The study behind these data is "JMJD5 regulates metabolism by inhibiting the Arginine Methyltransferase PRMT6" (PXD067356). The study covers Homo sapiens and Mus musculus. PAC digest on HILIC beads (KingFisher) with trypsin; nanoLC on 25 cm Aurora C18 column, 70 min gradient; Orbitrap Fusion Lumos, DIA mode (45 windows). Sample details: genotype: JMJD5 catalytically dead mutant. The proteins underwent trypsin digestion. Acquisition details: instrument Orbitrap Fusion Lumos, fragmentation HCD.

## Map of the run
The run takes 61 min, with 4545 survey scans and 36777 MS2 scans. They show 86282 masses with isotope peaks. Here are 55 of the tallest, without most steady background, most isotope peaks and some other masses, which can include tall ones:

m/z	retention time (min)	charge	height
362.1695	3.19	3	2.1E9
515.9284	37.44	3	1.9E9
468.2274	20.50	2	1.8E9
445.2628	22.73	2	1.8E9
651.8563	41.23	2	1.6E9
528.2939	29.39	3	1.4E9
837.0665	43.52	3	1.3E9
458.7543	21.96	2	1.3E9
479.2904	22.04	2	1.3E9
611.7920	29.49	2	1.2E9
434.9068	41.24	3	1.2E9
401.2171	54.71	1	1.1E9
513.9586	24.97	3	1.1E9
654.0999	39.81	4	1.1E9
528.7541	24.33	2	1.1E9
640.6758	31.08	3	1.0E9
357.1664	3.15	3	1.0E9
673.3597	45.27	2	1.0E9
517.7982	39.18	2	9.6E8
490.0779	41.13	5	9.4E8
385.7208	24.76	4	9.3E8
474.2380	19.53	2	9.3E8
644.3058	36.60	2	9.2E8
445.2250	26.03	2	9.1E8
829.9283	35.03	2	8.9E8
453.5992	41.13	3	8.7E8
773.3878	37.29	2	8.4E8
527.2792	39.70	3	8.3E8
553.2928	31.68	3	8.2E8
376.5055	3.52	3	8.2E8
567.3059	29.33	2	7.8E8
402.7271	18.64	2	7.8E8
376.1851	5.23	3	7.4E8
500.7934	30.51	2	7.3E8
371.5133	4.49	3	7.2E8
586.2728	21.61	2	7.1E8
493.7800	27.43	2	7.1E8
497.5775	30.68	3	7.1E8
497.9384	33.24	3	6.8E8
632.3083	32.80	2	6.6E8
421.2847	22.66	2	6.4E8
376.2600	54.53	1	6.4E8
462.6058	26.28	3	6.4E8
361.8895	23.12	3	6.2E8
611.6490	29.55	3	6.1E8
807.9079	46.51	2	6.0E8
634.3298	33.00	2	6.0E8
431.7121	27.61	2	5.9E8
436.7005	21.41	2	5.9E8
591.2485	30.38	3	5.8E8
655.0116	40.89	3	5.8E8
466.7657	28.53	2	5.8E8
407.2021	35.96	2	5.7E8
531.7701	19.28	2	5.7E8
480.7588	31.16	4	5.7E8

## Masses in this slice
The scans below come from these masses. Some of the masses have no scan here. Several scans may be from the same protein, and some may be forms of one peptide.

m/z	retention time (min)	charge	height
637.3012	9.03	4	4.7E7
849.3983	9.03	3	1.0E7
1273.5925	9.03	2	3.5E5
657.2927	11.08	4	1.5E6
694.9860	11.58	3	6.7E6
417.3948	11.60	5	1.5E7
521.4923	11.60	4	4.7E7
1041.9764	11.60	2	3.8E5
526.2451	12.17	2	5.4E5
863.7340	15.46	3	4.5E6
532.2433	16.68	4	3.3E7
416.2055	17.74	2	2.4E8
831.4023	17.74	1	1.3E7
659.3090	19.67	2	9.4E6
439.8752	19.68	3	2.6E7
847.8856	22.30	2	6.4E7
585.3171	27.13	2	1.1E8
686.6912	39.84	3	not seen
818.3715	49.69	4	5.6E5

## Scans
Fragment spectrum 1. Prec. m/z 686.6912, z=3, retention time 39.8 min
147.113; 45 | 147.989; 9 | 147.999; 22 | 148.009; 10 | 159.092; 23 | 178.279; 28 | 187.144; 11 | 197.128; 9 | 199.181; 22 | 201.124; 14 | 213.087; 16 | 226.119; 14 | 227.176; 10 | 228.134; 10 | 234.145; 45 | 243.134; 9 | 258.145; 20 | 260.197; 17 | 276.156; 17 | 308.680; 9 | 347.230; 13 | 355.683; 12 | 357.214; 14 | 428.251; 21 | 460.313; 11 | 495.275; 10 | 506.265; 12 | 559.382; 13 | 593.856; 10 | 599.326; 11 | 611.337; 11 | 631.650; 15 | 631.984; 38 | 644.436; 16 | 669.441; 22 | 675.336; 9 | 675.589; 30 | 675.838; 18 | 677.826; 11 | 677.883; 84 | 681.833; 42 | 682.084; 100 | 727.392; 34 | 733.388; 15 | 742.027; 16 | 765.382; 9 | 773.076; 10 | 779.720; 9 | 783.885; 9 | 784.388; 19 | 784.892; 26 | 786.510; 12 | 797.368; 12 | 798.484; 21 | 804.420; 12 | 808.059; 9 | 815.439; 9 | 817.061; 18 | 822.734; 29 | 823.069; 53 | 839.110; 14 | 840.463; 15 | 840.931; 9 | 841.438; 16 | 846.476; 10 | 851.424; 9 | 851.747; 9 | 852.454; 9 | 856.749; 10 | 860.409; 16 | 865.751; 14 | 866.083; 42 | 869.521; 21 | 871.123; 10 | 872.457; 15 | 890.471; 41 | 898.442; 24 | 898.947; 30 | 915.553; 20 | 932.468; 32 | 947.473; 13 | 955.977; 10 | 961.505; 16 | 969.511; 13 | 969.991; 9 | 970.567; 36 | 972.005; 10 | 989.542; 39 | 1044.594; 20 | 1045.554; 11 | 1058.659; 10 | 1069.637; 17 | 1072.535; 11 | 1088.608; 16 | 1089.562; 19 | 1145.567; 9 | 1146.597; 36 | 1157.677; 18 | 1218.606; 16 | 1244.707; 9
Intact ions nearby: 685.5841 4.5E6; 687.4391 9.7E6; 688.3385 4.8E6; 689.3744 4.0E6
Call: IRSNQQLEQDLNIMDIK, probability 75%; IRSNQQLEQDLNLMDIK, probability 15%
Mass alone cannot separate the I and L versions.
Protein: Ras GTPase-activating-like protein IQGAP3 (IQGAP3, Q86VI3)
Annotation, assuming the first:
  147.113 y_1
  260.197 y_2
  506.265 y_4
  733.388 y_6
  846.476 y_7
  961.505 y_8
  1089.562 y_9
  1218.606 y_10
  851.424 y_14++
  599.326 b_5
  727.392 b_6
  840.463 b_7
  969.511 b_8
  357.214 y_3-H2O
  1072.535 y_9-NH3
  355.683 b_6-NH3++
  947.473 b_16-H2O++
Likely co-fragmented peptide: QSLEENIVILSK (2+), giving y_2 234.145, y_3 347.230, y_4 460.313, y_5 559.382, y_7 786.510, y_8 915.553, y_9 1044.594, y_10 1157.677, y_11 1244.707

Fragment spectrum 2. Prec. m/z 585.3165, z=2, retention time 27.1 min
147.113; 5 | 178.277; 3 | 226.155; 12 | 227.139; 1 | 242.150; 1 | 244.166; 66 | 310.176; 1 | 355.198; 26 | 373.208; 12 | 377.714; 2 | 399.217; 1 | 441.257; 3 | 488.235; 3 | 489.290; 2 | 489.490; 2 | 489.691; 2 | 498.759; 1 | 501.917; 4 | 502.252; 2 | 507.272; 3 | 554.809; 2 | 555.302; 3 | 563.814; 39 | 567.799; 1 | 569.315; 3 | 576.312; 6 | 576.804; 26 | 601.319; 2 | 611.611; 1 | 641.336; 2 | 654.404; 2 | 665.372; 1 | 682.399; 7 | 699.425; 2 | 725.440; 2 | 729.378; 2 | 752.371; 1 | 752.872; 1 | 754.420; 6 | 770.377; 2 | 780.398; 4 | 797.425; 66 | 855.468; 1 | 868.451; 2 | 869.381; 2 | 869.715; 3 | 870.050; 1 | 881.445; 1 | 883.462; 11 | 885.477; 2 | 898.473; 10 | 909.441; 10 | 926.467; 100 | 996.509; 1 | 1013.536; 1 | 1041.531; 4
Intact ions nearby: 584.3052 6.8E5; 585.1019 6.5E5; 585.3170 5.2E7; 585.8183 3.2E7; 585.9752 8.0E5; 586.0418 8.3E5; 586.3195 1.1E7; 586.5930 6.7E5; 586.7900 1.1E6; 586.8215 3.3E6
Call: [Carbamyl]-LQRQLDEPK, probability 85%
Protein: Eukaryotic translation initiation factor 4B (EIF4B, P23588)
Annotation:
  147.113 y_1
  244.166 y_2
  373.208 y_3
  488.235 y_4
  601.319 y_5
  729.378 y_6
  885.477 y_7
  1013.536 y_8
  507.272 y_8++
  441.257 b_3
  569.315 b_4
  682.399 b_5
  797.425 b_6
  399.217 b_6++
  926.467 b_7
  226.155 y_2-H2O
  227.139 y_2-NH3
  355.198 y_3-H2O
  868.451 y_7-NH3
  996.509 y_8-NH3
  498.759 y_8-NH3++
  665.372 b_5-NH3
  780.398 b_6-NH3
  909.441 b_7-NH3
  654.404 a_5
  898.473 a_7
  576.312 parent-H2O++
  576.804 parent-NH3++
  242.150 int(QL)

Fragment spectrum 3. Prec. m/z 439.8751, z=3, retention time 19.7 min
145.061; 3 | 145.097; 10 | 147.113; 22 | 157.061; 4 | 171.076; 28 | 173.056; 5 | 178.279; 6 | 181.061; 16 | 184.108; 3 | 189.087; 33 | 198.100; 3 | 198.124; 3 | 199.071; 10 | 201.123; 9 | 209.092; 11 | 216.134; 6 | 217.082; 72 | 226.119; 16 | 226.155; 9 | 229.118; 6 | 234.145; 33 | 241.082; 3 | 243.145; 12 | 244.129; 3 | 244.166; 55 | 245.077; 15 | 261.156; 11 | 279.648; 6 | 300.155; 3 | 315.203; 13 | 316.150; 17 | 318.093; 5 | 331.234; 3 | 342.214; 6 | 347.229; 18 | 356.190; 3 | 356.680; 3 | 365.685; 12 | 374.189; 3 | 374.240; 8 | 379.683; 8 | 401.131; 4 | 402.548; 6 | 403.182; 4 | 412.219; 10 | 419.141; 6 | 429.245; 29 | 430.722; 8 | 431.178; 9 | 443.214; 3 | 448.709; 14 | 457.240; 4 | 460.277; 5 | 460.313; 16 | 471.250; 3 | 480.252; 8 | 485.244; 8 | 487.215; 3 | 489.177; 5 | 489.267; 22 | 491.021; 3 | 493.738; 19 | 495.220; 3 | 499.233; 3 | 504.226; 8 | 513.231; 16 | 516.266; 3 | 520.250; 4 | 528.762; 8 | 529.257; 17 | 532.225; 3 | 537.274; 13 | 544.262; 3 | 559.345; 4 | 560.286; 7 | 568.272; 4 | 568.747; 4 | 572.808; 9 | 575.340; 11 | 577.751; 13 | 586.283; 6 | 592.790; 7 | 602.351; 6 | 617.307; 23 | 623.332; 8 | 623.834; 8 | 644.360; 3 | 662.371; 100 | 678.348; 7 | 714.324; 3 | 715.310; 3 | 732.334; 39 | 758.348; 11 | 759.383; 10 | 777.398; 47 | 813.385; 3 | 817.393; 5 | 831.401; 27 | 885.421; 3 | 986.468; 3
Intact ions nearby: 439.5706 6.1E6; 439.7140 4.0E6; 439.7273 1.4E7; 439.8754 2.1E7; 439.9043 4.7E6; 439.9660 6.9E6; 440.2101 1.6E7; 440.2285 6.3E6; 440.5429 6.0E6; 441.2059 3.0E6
Call: DENKVDGMNAPK, probability 99%
Protein: Eukaryotic translation initiation factor 4B (EIF4B, P23588)
Annotation:
  147.113 y_1
  244.166 y_2
  315.203 y_3
  429.245 y_4
  560.286 y_5
  617.307 y_6
  732.334 y_7
  831.401 y_8
  480.252 y_9++
  537.274 y_10++
  245.077 b_2
  487.215 b_4
  586.283 b_5
  226.155 y_2-H2O
  412.219 y_4-NH3
  714.324 y_7-H2O
  715.310 y_7-NH3
  813.385 y_8-H2O
  471.250 y_9-H2O++
  528.762 y_10-NH3++
  592.790 y_11-H2O++
  568.272 b_5-H2O
  217.082 a_2
  342.214 int(NKV)
  457.240 int(NKVD)
Likely co-fragmented peptide: TDSDIISK (2+), giving y_2 234.145, y_3 347.229, b_4 419.141, y_4 460.313, b_5 532.225, y_5 575.340, y_6 662.371, y_7 777.398

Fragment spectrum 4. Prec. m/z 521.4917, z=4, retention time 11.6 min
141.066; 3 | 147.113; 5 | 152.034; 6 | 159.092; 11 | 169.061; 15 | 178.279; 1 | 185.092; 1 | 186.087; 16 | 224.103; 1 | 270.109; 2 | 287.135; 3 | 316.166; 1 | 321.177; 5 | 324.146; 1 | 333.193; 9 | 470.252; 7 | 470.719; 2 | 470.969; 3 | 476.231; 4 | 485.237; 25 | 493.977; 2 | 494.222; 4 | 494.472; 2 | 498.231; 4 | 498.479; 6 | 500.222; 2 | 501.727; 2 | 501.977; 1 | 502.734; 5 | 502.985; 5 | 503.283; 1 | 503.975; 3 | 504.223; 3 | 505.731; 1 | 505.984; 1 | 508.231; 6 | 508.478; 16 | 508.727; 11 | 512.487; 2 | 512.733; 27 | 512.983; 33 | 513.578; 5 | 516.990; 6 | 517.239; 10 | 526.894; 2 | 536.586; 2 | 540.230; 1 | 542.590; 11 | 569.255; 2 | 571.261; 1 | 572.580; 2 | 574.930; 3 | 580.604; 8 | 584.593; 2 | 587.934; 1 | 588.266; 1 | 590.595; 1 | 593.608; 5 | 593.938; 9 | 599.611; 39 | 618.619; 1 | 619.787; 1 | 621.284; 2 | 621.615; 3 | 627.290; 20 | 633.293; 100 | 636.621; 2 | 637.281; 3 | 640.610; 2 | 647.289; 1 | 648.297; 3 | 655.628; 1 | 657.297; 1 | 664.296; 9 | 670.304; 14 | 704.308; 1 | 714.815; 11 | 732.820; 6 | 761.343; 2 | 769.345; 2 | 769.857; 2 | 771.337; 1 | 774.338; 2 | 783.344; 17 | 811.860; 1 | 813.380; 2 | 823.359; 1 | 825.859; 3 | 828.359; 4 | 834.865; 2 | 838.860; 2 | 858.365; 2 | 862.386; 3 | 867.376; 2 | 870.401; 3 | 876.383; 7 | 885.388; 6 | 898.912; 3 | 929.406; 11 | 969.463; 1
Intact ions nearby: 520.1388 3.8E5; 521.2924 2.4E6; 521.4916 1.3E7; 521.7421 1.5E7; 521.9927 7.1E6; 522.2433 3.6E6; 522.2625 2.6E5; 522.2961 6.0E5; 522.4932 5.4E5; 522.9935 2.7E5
Call: GQTGNSSRGPGDGGNRDHWK, probability 99%
Protein: Eukaryotic translation initiation factor 4B (EIF4B, P23588)
Annotation:
  147.113 y_1
  333.193 y_2
  470.252 y_3
  969.463 y_8
  485.237 y_8++
  571.261 y_10++
  619.787 y_11++
  648.297 y_12++
  513.578 y_14+++
  813.380 y_15++
  542.590 y_15+++
  870.401 y_16++
  580.604 y_16+++
  898.912 y_17++
  599.611 y_17+++
  633.293 y_18+++
  186.087 b_2
  287.135 b_3
  316.166 y_2-NH3
  476.231 y_8-H2O++
  169.061 b_2-NH3
  270.109 b_3-NH3
  771.337 b_8-NH3
  828.359 b_9-NH3
  867.376 b_18-NH3++
  516.990 parent-H2O++++
  517.239 parent-NH3++++
  324.146 int(HW)
  159.092 immonium W

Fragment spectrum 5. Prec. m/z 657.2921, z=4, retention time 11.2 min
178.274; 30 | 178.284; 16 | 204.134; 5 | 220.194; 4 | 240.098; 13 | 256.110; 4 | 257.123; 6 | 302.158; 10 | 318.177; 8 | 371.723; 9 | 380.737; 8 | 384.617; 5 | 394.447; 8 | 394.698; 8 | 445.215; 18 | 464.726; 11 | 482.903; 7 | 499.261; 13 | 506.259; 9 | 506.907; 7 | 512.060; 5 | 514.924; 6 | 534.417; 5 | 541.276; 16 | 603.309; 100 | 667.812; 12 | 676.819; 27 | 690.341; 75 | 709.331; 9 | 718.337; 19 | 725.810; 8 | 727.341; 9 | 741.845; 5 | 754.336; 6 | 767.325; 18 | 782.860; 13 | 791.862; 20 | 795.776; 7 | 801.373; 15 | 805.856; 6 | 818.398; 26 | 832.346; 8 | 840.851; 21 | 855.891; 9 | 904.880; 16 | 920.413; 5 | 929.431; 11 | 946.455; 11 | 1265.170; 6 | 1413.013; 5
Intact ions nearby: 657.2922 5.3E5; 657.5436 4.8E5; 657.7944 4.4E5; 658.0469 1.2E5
Call: RSSNPPARSQS[Phospho]SDTEQQSPTSGGGK, probability 50%; RSSNPPARSQSS[Phospho]DTEQQSPTSGGGK, probability 35%
Positional isomers that this scan does not fully resolve.
Protein: Eukaryotic translation initiation factor 4B (EIF4B, P23588)
Annotation, assuming the first:
  204.134 y_2
  318.177 y_4
  506.259 y_6
  603.309 y_7
  302.158 y_7++
  690.341 y_8
  818.398 y_9
  946.455 y_10
  445.215 b_4
  541.276 b_10++
  725.810 b_13++
  840.851 b_15++
  904.880 b_16++
  801.373 y_9-NH3
  929.431 y_10-NH3
  464.726 y_10-H2O++
  676.819 b_13-H3PO4++
  727.341 b_14-H3PO4++
  767.325 b_14-H2O++
  791.862 b_15-H3PO4++
  855.891 b_16-H3PO4++
  257.123 int(QQ)

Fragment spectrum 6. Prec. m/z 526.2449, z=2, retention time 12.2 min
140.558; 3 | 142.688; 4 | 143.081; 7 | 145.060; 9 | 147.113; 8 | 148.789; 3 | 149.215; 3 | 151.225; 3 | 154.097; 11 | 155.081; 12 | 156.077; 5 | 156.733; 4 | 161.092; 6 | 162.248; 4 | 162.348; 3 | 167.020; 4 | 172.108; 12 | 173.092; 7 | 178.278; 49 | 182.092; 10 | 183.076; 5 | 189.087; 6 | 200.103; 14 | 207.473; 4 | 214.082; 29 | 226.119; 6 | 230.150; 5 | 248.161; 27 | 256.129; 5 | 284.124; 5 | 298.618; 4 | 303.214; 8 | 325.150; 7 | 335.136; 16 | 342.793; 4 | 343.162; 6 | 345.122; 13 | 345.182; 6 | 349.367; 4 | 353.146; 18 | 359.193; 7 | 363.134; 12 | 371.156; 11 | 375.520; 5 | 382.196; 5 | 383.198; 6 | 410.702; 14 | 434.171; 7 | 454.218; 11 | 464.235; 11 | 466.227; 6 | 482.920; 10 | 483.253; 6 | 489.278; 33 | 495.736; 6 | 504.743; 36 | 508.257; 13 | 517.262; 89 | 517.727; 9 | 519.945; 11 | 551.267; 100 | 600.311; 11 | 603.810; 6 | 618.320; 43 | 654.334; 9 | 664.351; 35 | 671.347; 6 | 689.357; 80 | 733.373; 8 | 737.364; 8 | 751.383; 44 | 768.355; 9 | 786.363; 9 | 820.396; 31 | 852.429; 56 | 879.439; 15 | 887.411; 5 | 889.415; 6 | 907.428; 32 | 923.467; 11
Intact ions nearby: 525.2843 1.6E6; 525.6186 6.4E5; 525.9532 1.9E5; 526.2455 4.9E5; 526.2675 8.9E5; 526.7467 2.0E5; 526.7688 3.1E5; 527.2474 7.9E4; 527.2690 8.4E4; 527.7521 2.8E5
Call: [Carbamyl]-TSMAEGERK, probability 85%
Protein: DNA-directed RNA polymerases I and III subunit RPAC2 (POLR1D, P0DPB6)
Annotation:
  147.113 y_1
  303.214 y_2
  489.278 y_4
  618.320 y_5
  689.357 y_6
  345.182 y_6++
  820.396 y_7
  410.702 y_7++
  907.428 y_8
  454.218 y_8++
  145.060 b_1
  363.134 b_3
  434.171 b_4
  600.311 y_5-H2O
  671.347 y_6-H2O
  889.415 y_8-H2O
  214.082 b_2-H2O
  345.122 b_3-H2O
  335.136 a_3
  517.727 parent-NH3++

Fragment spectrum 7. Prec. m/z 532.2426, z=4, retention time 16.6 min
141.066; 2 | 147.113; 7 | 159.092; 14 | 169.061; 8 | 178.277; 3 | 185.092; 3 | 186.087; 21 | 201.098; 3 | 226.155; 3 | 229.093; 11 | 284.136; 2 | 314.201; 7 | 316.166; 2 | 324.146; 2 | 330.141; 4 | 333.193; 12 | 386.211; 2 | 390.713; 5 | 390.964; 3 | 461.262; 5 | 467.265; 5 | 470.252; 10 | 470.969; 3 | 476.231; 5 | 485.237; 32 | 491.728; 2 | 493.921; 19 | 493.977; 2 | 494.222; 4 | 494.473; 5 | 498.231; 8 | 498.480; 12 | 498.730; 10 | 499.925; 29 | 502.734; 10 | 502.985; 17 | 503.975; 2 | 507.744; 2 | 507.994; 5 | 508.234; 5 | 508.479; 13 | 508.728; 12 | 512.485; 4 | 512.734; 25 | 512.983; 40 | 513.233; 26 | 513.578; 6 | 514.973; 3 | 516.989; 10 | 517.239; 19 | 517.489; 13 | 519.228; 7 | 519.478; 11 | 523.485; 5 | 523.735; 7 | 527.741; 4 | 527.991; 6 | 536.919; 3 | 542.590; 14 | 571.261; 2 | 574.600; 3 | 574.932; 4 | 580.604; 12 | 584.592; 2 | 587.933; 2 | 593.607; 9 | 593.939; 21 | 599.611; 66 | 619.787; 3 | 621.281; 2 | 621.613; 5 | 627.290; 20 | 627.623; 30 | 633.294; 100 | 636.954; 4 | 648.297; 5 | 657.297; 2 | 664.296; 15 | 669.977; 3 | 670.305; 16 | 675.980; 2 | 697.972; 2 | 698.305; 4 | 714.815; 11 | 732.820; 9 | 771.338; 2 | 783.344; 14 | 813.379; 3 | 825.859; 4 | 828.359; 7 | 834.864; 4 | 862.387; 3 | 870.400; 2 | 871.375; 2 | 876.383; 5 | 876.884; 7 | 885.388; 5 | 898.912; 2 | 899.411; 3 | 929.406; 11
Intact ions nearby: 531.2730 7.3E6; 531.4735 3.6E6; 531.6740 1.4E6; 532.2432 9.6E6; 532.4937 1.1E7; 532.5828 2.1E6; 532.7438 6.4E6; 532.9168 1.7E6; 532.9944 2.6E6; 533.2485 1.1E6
Compared with scan 4, the neutral mass is about 43.00 Da heavier. Recurring here: that scan's y_14+++, y_15++, y_15+++, y_16++, y_16+++, y_17++, y_17+++ and y_18+++. Shifted by that mass: scan 4's b_2 to 229.093, b_3 to 330.141.
Call: [Carbamyl]-GQTGNSSRGPGDGGNRDHWK, probability 75%
Protein: Eukaryotic translation initiation factor 4B (EIF4B, P23588), if the peptide is right
Annotation:
  147.113 y_1
  333.193 y_2
  470.252 y_3
  485.237 y_8++
  571.261 y_10++
  619.787 y_11++
  648.297 y_12++
  513.578 y_14+++
  813.379 y_15++
  542.590 y_15+++
  870.400 y_16++
  580.604 y_16+++
  898.912 y_17++
  599.611 y_17+++
  633.294 y_18+++
  675.980 y_19+++
  229.093 b_2
  330.141 b_3
  771.338 b_16++
  316.166 y_2-NH3
  284.136 y_4-H2O++
  476.231 y_8-H2O++
  512.734 b_11-H2O++
  201.098 a_2
  527.741 parent-H2O++++
  527.991 parent-NH3++++
  159.092 immonium W
  513.233 b_11-H2O++ M+1
  899.411 y_17++ M+1

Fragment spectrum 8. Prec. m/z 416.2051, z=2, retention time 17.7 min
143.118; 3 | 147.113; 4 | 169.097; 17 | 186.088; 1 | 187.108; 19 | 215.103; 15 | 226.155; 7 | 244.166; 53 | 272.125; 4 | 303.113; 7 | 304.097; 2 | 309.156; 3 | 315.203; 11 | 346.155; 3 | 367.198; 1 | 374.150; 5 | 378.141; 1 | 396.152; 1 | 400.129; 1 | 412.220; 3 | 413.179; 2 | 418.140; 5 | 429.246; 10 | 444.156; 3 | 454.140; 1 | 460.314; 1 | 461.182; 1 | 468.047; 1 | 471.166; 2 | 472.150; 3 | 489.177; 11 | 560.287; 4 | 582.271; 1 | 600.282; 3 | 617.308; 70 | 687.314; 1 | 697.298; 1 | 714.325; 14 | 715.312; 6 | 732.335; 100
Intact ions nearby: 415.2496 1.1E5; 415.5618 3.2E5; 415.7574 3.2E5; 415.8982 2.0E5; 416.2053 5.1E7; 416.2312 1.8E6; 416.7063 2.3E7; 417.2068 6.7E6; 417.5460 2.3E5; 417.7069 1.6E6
Compared with scan 3, this peptide measures about 486.21 Da lighter. The peaks in common include that scan's y_1, y_2, y_3, y_4, y_5, y_6 and y_7.
Call: VDGMNAPK, probability 99%
Protein: Eukaryotic translation initiation factor 4B (EIF4B, P23588)
Annotation:
  147.113 y_1
  244.166 y_2
  315.203 y_3
  429.246 y_4
  560.287 y_5
  617.308 y_6
  309.156 y_6++
  732.335 y_7
  215.103 b_2
  272.125 b_3
  226.155 y_2-H2O
  412.220 y_4-NH3
  600.282 y_6-NH3
  714.325 y_7-H2O
  715.312 y_7-NH3
  187.108 a_2
  169.097 int(AP)
  186.088 int(NA)
  303.113 int(GMN)
  304.097 int(DGM)
  374.150 int(GMNA)
  418.140 int(DGMN)

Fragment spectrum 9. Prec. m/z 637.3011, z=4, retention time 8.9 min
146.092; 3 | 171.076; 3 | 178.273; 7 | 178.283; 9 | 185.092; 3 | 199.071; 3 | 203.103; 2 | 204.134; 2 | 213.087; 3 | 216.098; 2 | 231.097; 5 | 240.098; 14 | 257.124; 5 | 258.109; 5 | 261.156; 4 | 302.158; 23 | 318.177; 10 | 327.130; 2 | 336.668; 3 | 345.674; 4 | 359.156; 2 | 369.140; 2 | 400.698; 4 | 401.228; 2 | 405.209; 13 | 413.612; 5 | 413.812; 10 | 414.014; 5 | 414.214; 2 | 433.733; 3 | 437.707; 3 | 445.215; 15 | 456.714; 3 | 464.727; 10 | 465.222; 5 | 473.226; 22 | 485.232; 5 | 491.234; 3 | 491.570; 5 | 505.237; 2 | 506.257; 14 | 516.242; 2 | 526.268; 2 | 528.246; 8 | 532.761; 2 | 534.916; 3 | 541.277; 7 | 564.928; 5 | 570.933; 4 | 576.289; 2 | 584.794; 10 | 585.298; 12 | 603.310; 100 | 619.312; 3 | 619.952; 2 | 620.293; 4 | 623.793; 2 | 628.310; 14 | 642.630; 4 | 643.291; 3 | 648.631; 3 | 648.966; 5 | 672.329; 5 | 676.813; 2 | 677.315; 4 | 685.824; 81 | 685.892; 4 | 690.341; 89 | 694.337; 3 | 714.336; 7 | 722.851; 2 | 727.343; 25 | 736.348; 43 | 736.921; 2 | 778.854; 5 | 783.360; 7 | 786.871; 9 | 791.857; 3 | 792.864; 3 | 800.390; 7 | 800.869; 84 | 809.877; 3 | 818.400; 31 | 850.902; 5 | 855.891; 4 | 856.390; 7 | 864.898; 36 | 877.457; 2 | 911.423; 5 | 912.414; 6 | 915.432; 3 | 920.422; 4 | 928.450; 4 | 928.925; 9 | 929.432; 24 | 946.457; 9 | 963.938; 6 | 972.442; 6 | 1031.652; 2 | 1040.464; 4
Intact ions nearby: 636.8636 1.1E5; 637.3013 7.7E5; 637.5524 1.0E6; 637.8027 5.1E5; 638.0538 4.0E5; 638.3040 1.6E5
Call: RSSNPPARSQSSDTEQQSPTSGGGK, probability 99%
Protein: Eukaryotic translation initiation factor 4B (EIF4B, P23588)
Annotation:
  204.134 y_2
  261.156 y_3
  318.177 y_4
  405.209 y_5
  506.257 y_6
  603.310 y_7
  302.158 y_7++
  690.341 y_8
  345.674 y_8++
  818.400 y_9
  946.457 y_10
  445.215 b_4
  433.733 b_8++
  541.277 b_10++
  584.794 b_11++
  628.310 b_12++
  685.824 b_13++
  736.348 b_14++
  491.234 b_14+++
  800.869 b_15++
  864.898 b_16++
  928.925 b_17++
  972.442 b_18++
  648.631 b_18+++
  585.298 y_7-H2O
  672.329 y_8-H2O
  336.668 y_8-H2O++
  800.390 y_9-H2O
  400.698 y_9-H2O++
  928.450 y_10-H2O
  929.432 y_10-NH3
  464.727 y_10-H2O++
  465.222 y_10-NH3++
  532.761 b_10-NH3++
  676.813 b_13-H2O++
  677.315 b_13-NH3++
  727.343 b_14-H2O++
  791.857 b_15-H2O++
  855.891 b_16-H2O++
  856.390 b_16-NH3++
  920.422 b_17-NH3++
  963.938 b_18-NH3++
  185.092 int(SP)
  203.103 int(TE-CO)
  213.087 int(TE-H2O)
  216.098 int(SQ)
  231.097 int(TE)
  240.098 int(EQ-H2O)
  257.124 int(QQ)
  258.109 int(EQ)
  359.156 int(TEQ)
  491.570 b_14+++ M+1
  648.966 b_18+++ M+1

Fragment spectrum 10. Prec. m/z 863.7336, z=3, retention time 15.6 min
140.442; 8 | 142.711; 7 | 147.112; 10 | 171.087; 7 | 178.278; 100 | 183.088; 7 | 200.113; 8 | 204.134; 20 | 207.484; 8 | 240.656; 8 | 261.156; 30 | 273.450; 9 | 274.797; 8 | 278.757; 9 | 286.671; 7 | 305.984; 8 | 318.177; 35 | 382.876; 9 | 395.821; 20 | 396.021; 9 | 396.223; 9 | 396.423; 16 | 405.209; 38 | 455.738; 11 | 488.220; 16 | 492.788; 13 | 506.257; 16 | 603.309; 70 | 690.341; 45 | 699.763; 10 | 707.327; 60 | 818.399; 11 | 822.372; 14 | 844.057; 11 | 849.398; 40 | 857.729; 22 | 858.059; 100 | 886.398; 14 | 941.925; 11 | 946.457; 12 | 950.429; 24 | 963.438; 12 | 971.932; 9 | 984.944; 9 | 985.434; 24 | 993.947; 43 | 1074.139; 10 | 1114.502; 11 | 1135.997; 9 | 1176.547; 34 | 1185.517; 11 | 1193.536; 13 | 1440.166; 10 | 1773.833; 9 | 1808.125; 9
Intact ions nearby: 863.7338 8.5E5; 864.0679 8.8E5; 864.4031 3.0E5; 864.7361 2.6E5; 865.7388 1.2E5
Compared with scan 9, this peptide measures about 43.00 Da heavier. Shared peaks include that scan's y_3, y_4, y_5, y_6, y_7, y_8, y_9 and y_10. Moved by the same mass, divided by the ion's charge: scan 9's b_4 to 488.220, b_13++ to 707.327, b_15++ to 822.372, b_16++ to 886.398, b_17++ to 950.429.
Call: [Carbamyl]-RSSNPPARSQSSDTEQQSPTSGGGK, probability 75%
Protein: Eukaryotic translation initiation factor 4B (EIF4B, P23588), if the peptide is right
Annotation:
  147.112 y_1
  204.134 y_2
  261.156 y_3
  318.177 y_4
  405.209 y_5
  506.257 y_6
  603.309 y_7
  690.341 y_8
  818.399 y_9
  946.457 y_10
  1176.547 y_12
  200.113 b_1
  488.220 b_4
  707.327 b_13++
  822.372 b_15++
  886.398 b_16++
  950.429 b_17++
  993.947 b_18++
  1193.536 b_23++
  984.944 b_18-H2O++
  985.434 b_18-NH3++
  857.729 parent-H2O+++
  858.059 parent-NH3+++

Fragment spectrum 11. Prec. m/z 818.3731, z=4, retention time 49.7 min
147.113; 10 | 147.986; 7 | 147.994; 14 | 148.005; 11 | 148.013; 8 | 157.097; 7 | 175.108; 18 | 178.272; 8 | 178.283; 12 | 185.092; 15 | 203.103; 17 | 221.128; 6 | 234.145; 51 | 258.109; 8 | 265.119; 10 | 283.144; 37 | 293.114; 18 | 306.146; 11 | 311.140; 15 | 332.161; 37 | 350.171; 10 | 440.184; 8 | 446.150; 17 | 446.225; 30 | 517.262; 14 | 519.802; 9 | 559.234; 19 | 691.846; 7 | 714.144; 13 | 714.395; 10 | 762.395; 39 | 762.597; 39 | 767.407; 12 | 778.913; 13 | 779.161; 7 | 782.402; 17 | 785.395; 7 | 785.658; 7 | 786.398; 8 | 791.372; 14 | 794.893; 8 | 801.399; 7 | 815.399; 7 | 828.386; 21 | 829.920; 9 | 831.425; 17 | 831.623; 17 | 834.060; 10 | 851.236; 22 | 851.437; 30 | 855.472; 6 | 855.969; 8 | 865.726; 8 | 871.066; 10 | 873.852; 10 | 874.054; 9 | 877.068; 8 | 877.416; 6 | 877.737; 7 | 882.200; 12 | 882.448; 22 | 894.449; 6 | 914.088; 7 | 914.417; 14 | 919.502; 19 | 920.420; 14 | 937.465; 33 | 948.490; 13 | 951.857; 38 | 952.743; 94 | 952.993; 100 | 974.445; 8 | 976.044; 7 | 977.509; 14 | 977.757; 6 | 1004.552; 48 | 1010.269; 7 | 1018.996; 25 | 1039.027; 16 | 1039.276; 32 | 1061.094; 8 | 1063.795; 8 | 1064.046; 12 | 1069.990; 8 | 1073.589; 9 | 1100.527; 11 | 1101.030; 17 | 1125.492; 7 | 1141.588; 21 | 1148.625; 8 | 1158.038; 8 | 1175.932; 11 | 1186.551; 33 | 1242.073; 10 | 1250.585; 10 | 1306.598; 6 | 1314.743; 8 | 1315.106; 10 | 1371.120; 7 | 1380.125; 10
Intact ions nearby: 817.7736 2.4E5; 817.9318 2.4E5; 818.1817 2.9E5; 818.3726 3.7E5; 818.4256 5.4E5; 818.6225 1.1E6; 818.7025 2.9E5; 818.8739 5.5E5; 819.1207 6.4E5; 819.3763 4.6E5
Call: TTFYEEQGDYYSQYIRAC[Carbamidomethyl]LDHLAPDSK, probability 99%
Protein: Ras GTPase-activating-like protein IQGAP3 (IQGAP3, Q86VI3)
Annotation:
  147.113 y_1
  234.145 y_2
  446.225 y_4
  517.262 y_5
  767.407 y_7
  691.846 y_12++
  829.920 y_14++
  937.465 y_16++
  1018.996 y_17++
  1100.527 y_18++
  1158.038 y_19++
  1186.551 y_20++
  791.372 y_20+++
  1250.585 y_21++
  834.060 y_21+++
  1315.106 y_22++
  877.068 y_22+++
  974.445 y_24+++
  203.103 b_2
  350.171 b_3
  977.509 y_9-H2O
  1242.073 y_21-NH3++
  1306.598 y_22-NH3++
  1371.120 y_23-NH3++
  185.092 b_2-H2O
  332.161 b_3-H2O
  175.108 a_2
  440.184 int(FYE)
  1101.030 y_18++ M+1

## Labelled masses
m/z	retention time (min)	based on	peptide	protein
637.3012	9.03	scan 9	RSSNPPARSQSSDTEQQSPTSGGGK	EIF4B
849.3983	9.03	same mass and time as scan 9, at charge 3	RSSNPPARSQSSDTEQQSPTSGGGK	EIF4B
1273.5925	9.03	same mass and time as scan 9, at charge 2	RSSNPPARSQSSDTEQQSPTSGGGK	EIF4B
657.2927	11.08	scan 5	RSSNPPARSQS[Phospho]SDTEQQSPTSGGGK (site uncertain)	EIF4B
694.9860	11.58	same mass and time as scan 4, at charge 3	GQTGNSSRGPGDGGNRDHWK	EIF4B
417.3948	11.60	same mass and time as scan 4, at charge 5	GQTGNSSRGPGDGGNRDHWK	EIF4B
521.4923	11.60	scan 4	GQTGNSSRGPGDGGNRDHWK	EIF4B
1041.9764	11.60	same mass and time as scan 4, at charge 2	GQTGNSSRGPGDGGNRDHWK	EIF4B
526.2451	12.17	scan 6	[Carbamyl]-TSMAEGERK	POLR1D
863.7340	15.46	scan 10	[Carbamyl]-RSSNPPARSQSSDTEQQSPTSGGGK (uncertain)	EIF4B, if the peptide is right
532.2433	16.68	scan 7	[Carbamyl]-GQTGNSSRGPGDGGNRDHWK (uncertain)	EIF4B, if the peptide is right
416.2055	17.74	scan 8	VDGMNAPK	EIF4B
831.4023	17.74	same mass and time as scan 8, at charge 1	VDGMNAPK	EIF4B
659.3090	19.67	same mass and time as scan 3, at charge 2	DENKVDGMNAPK	EIF4B
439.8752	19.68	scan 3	DENKVDGMNAPK	EIF4B
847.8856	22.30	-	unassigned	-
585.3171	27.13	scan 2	[Carbamyl]-LQRQLDEPK	EIF4B
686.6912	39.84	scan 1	IRSNQQLEQDLNIMDIK (I or L uncertain)	IQGAP3
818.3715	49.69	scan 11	TTFYEEQGDYYSQYIRAC[Carbamidomethyl]LDHLAPDSK	IQGAP3

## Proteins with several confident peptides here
- Scans 1 and 11: 2 peptides of Ras GTPase-activating-like protein IQGAP3 (IQGAP3, Q86VI3). These scans cover residues 885-901 and 1498-1524 of its 1631 residues.
- Scans 2, 3, 4, 5, 8 and 9: 5 peptides of Eukaryotic translation initiation factor 4B (EIF4B, P23588). These scans cover residues 387-395, 487-511 and 526-557 of its 611 residues. Scans 7 and 10 may belong here too.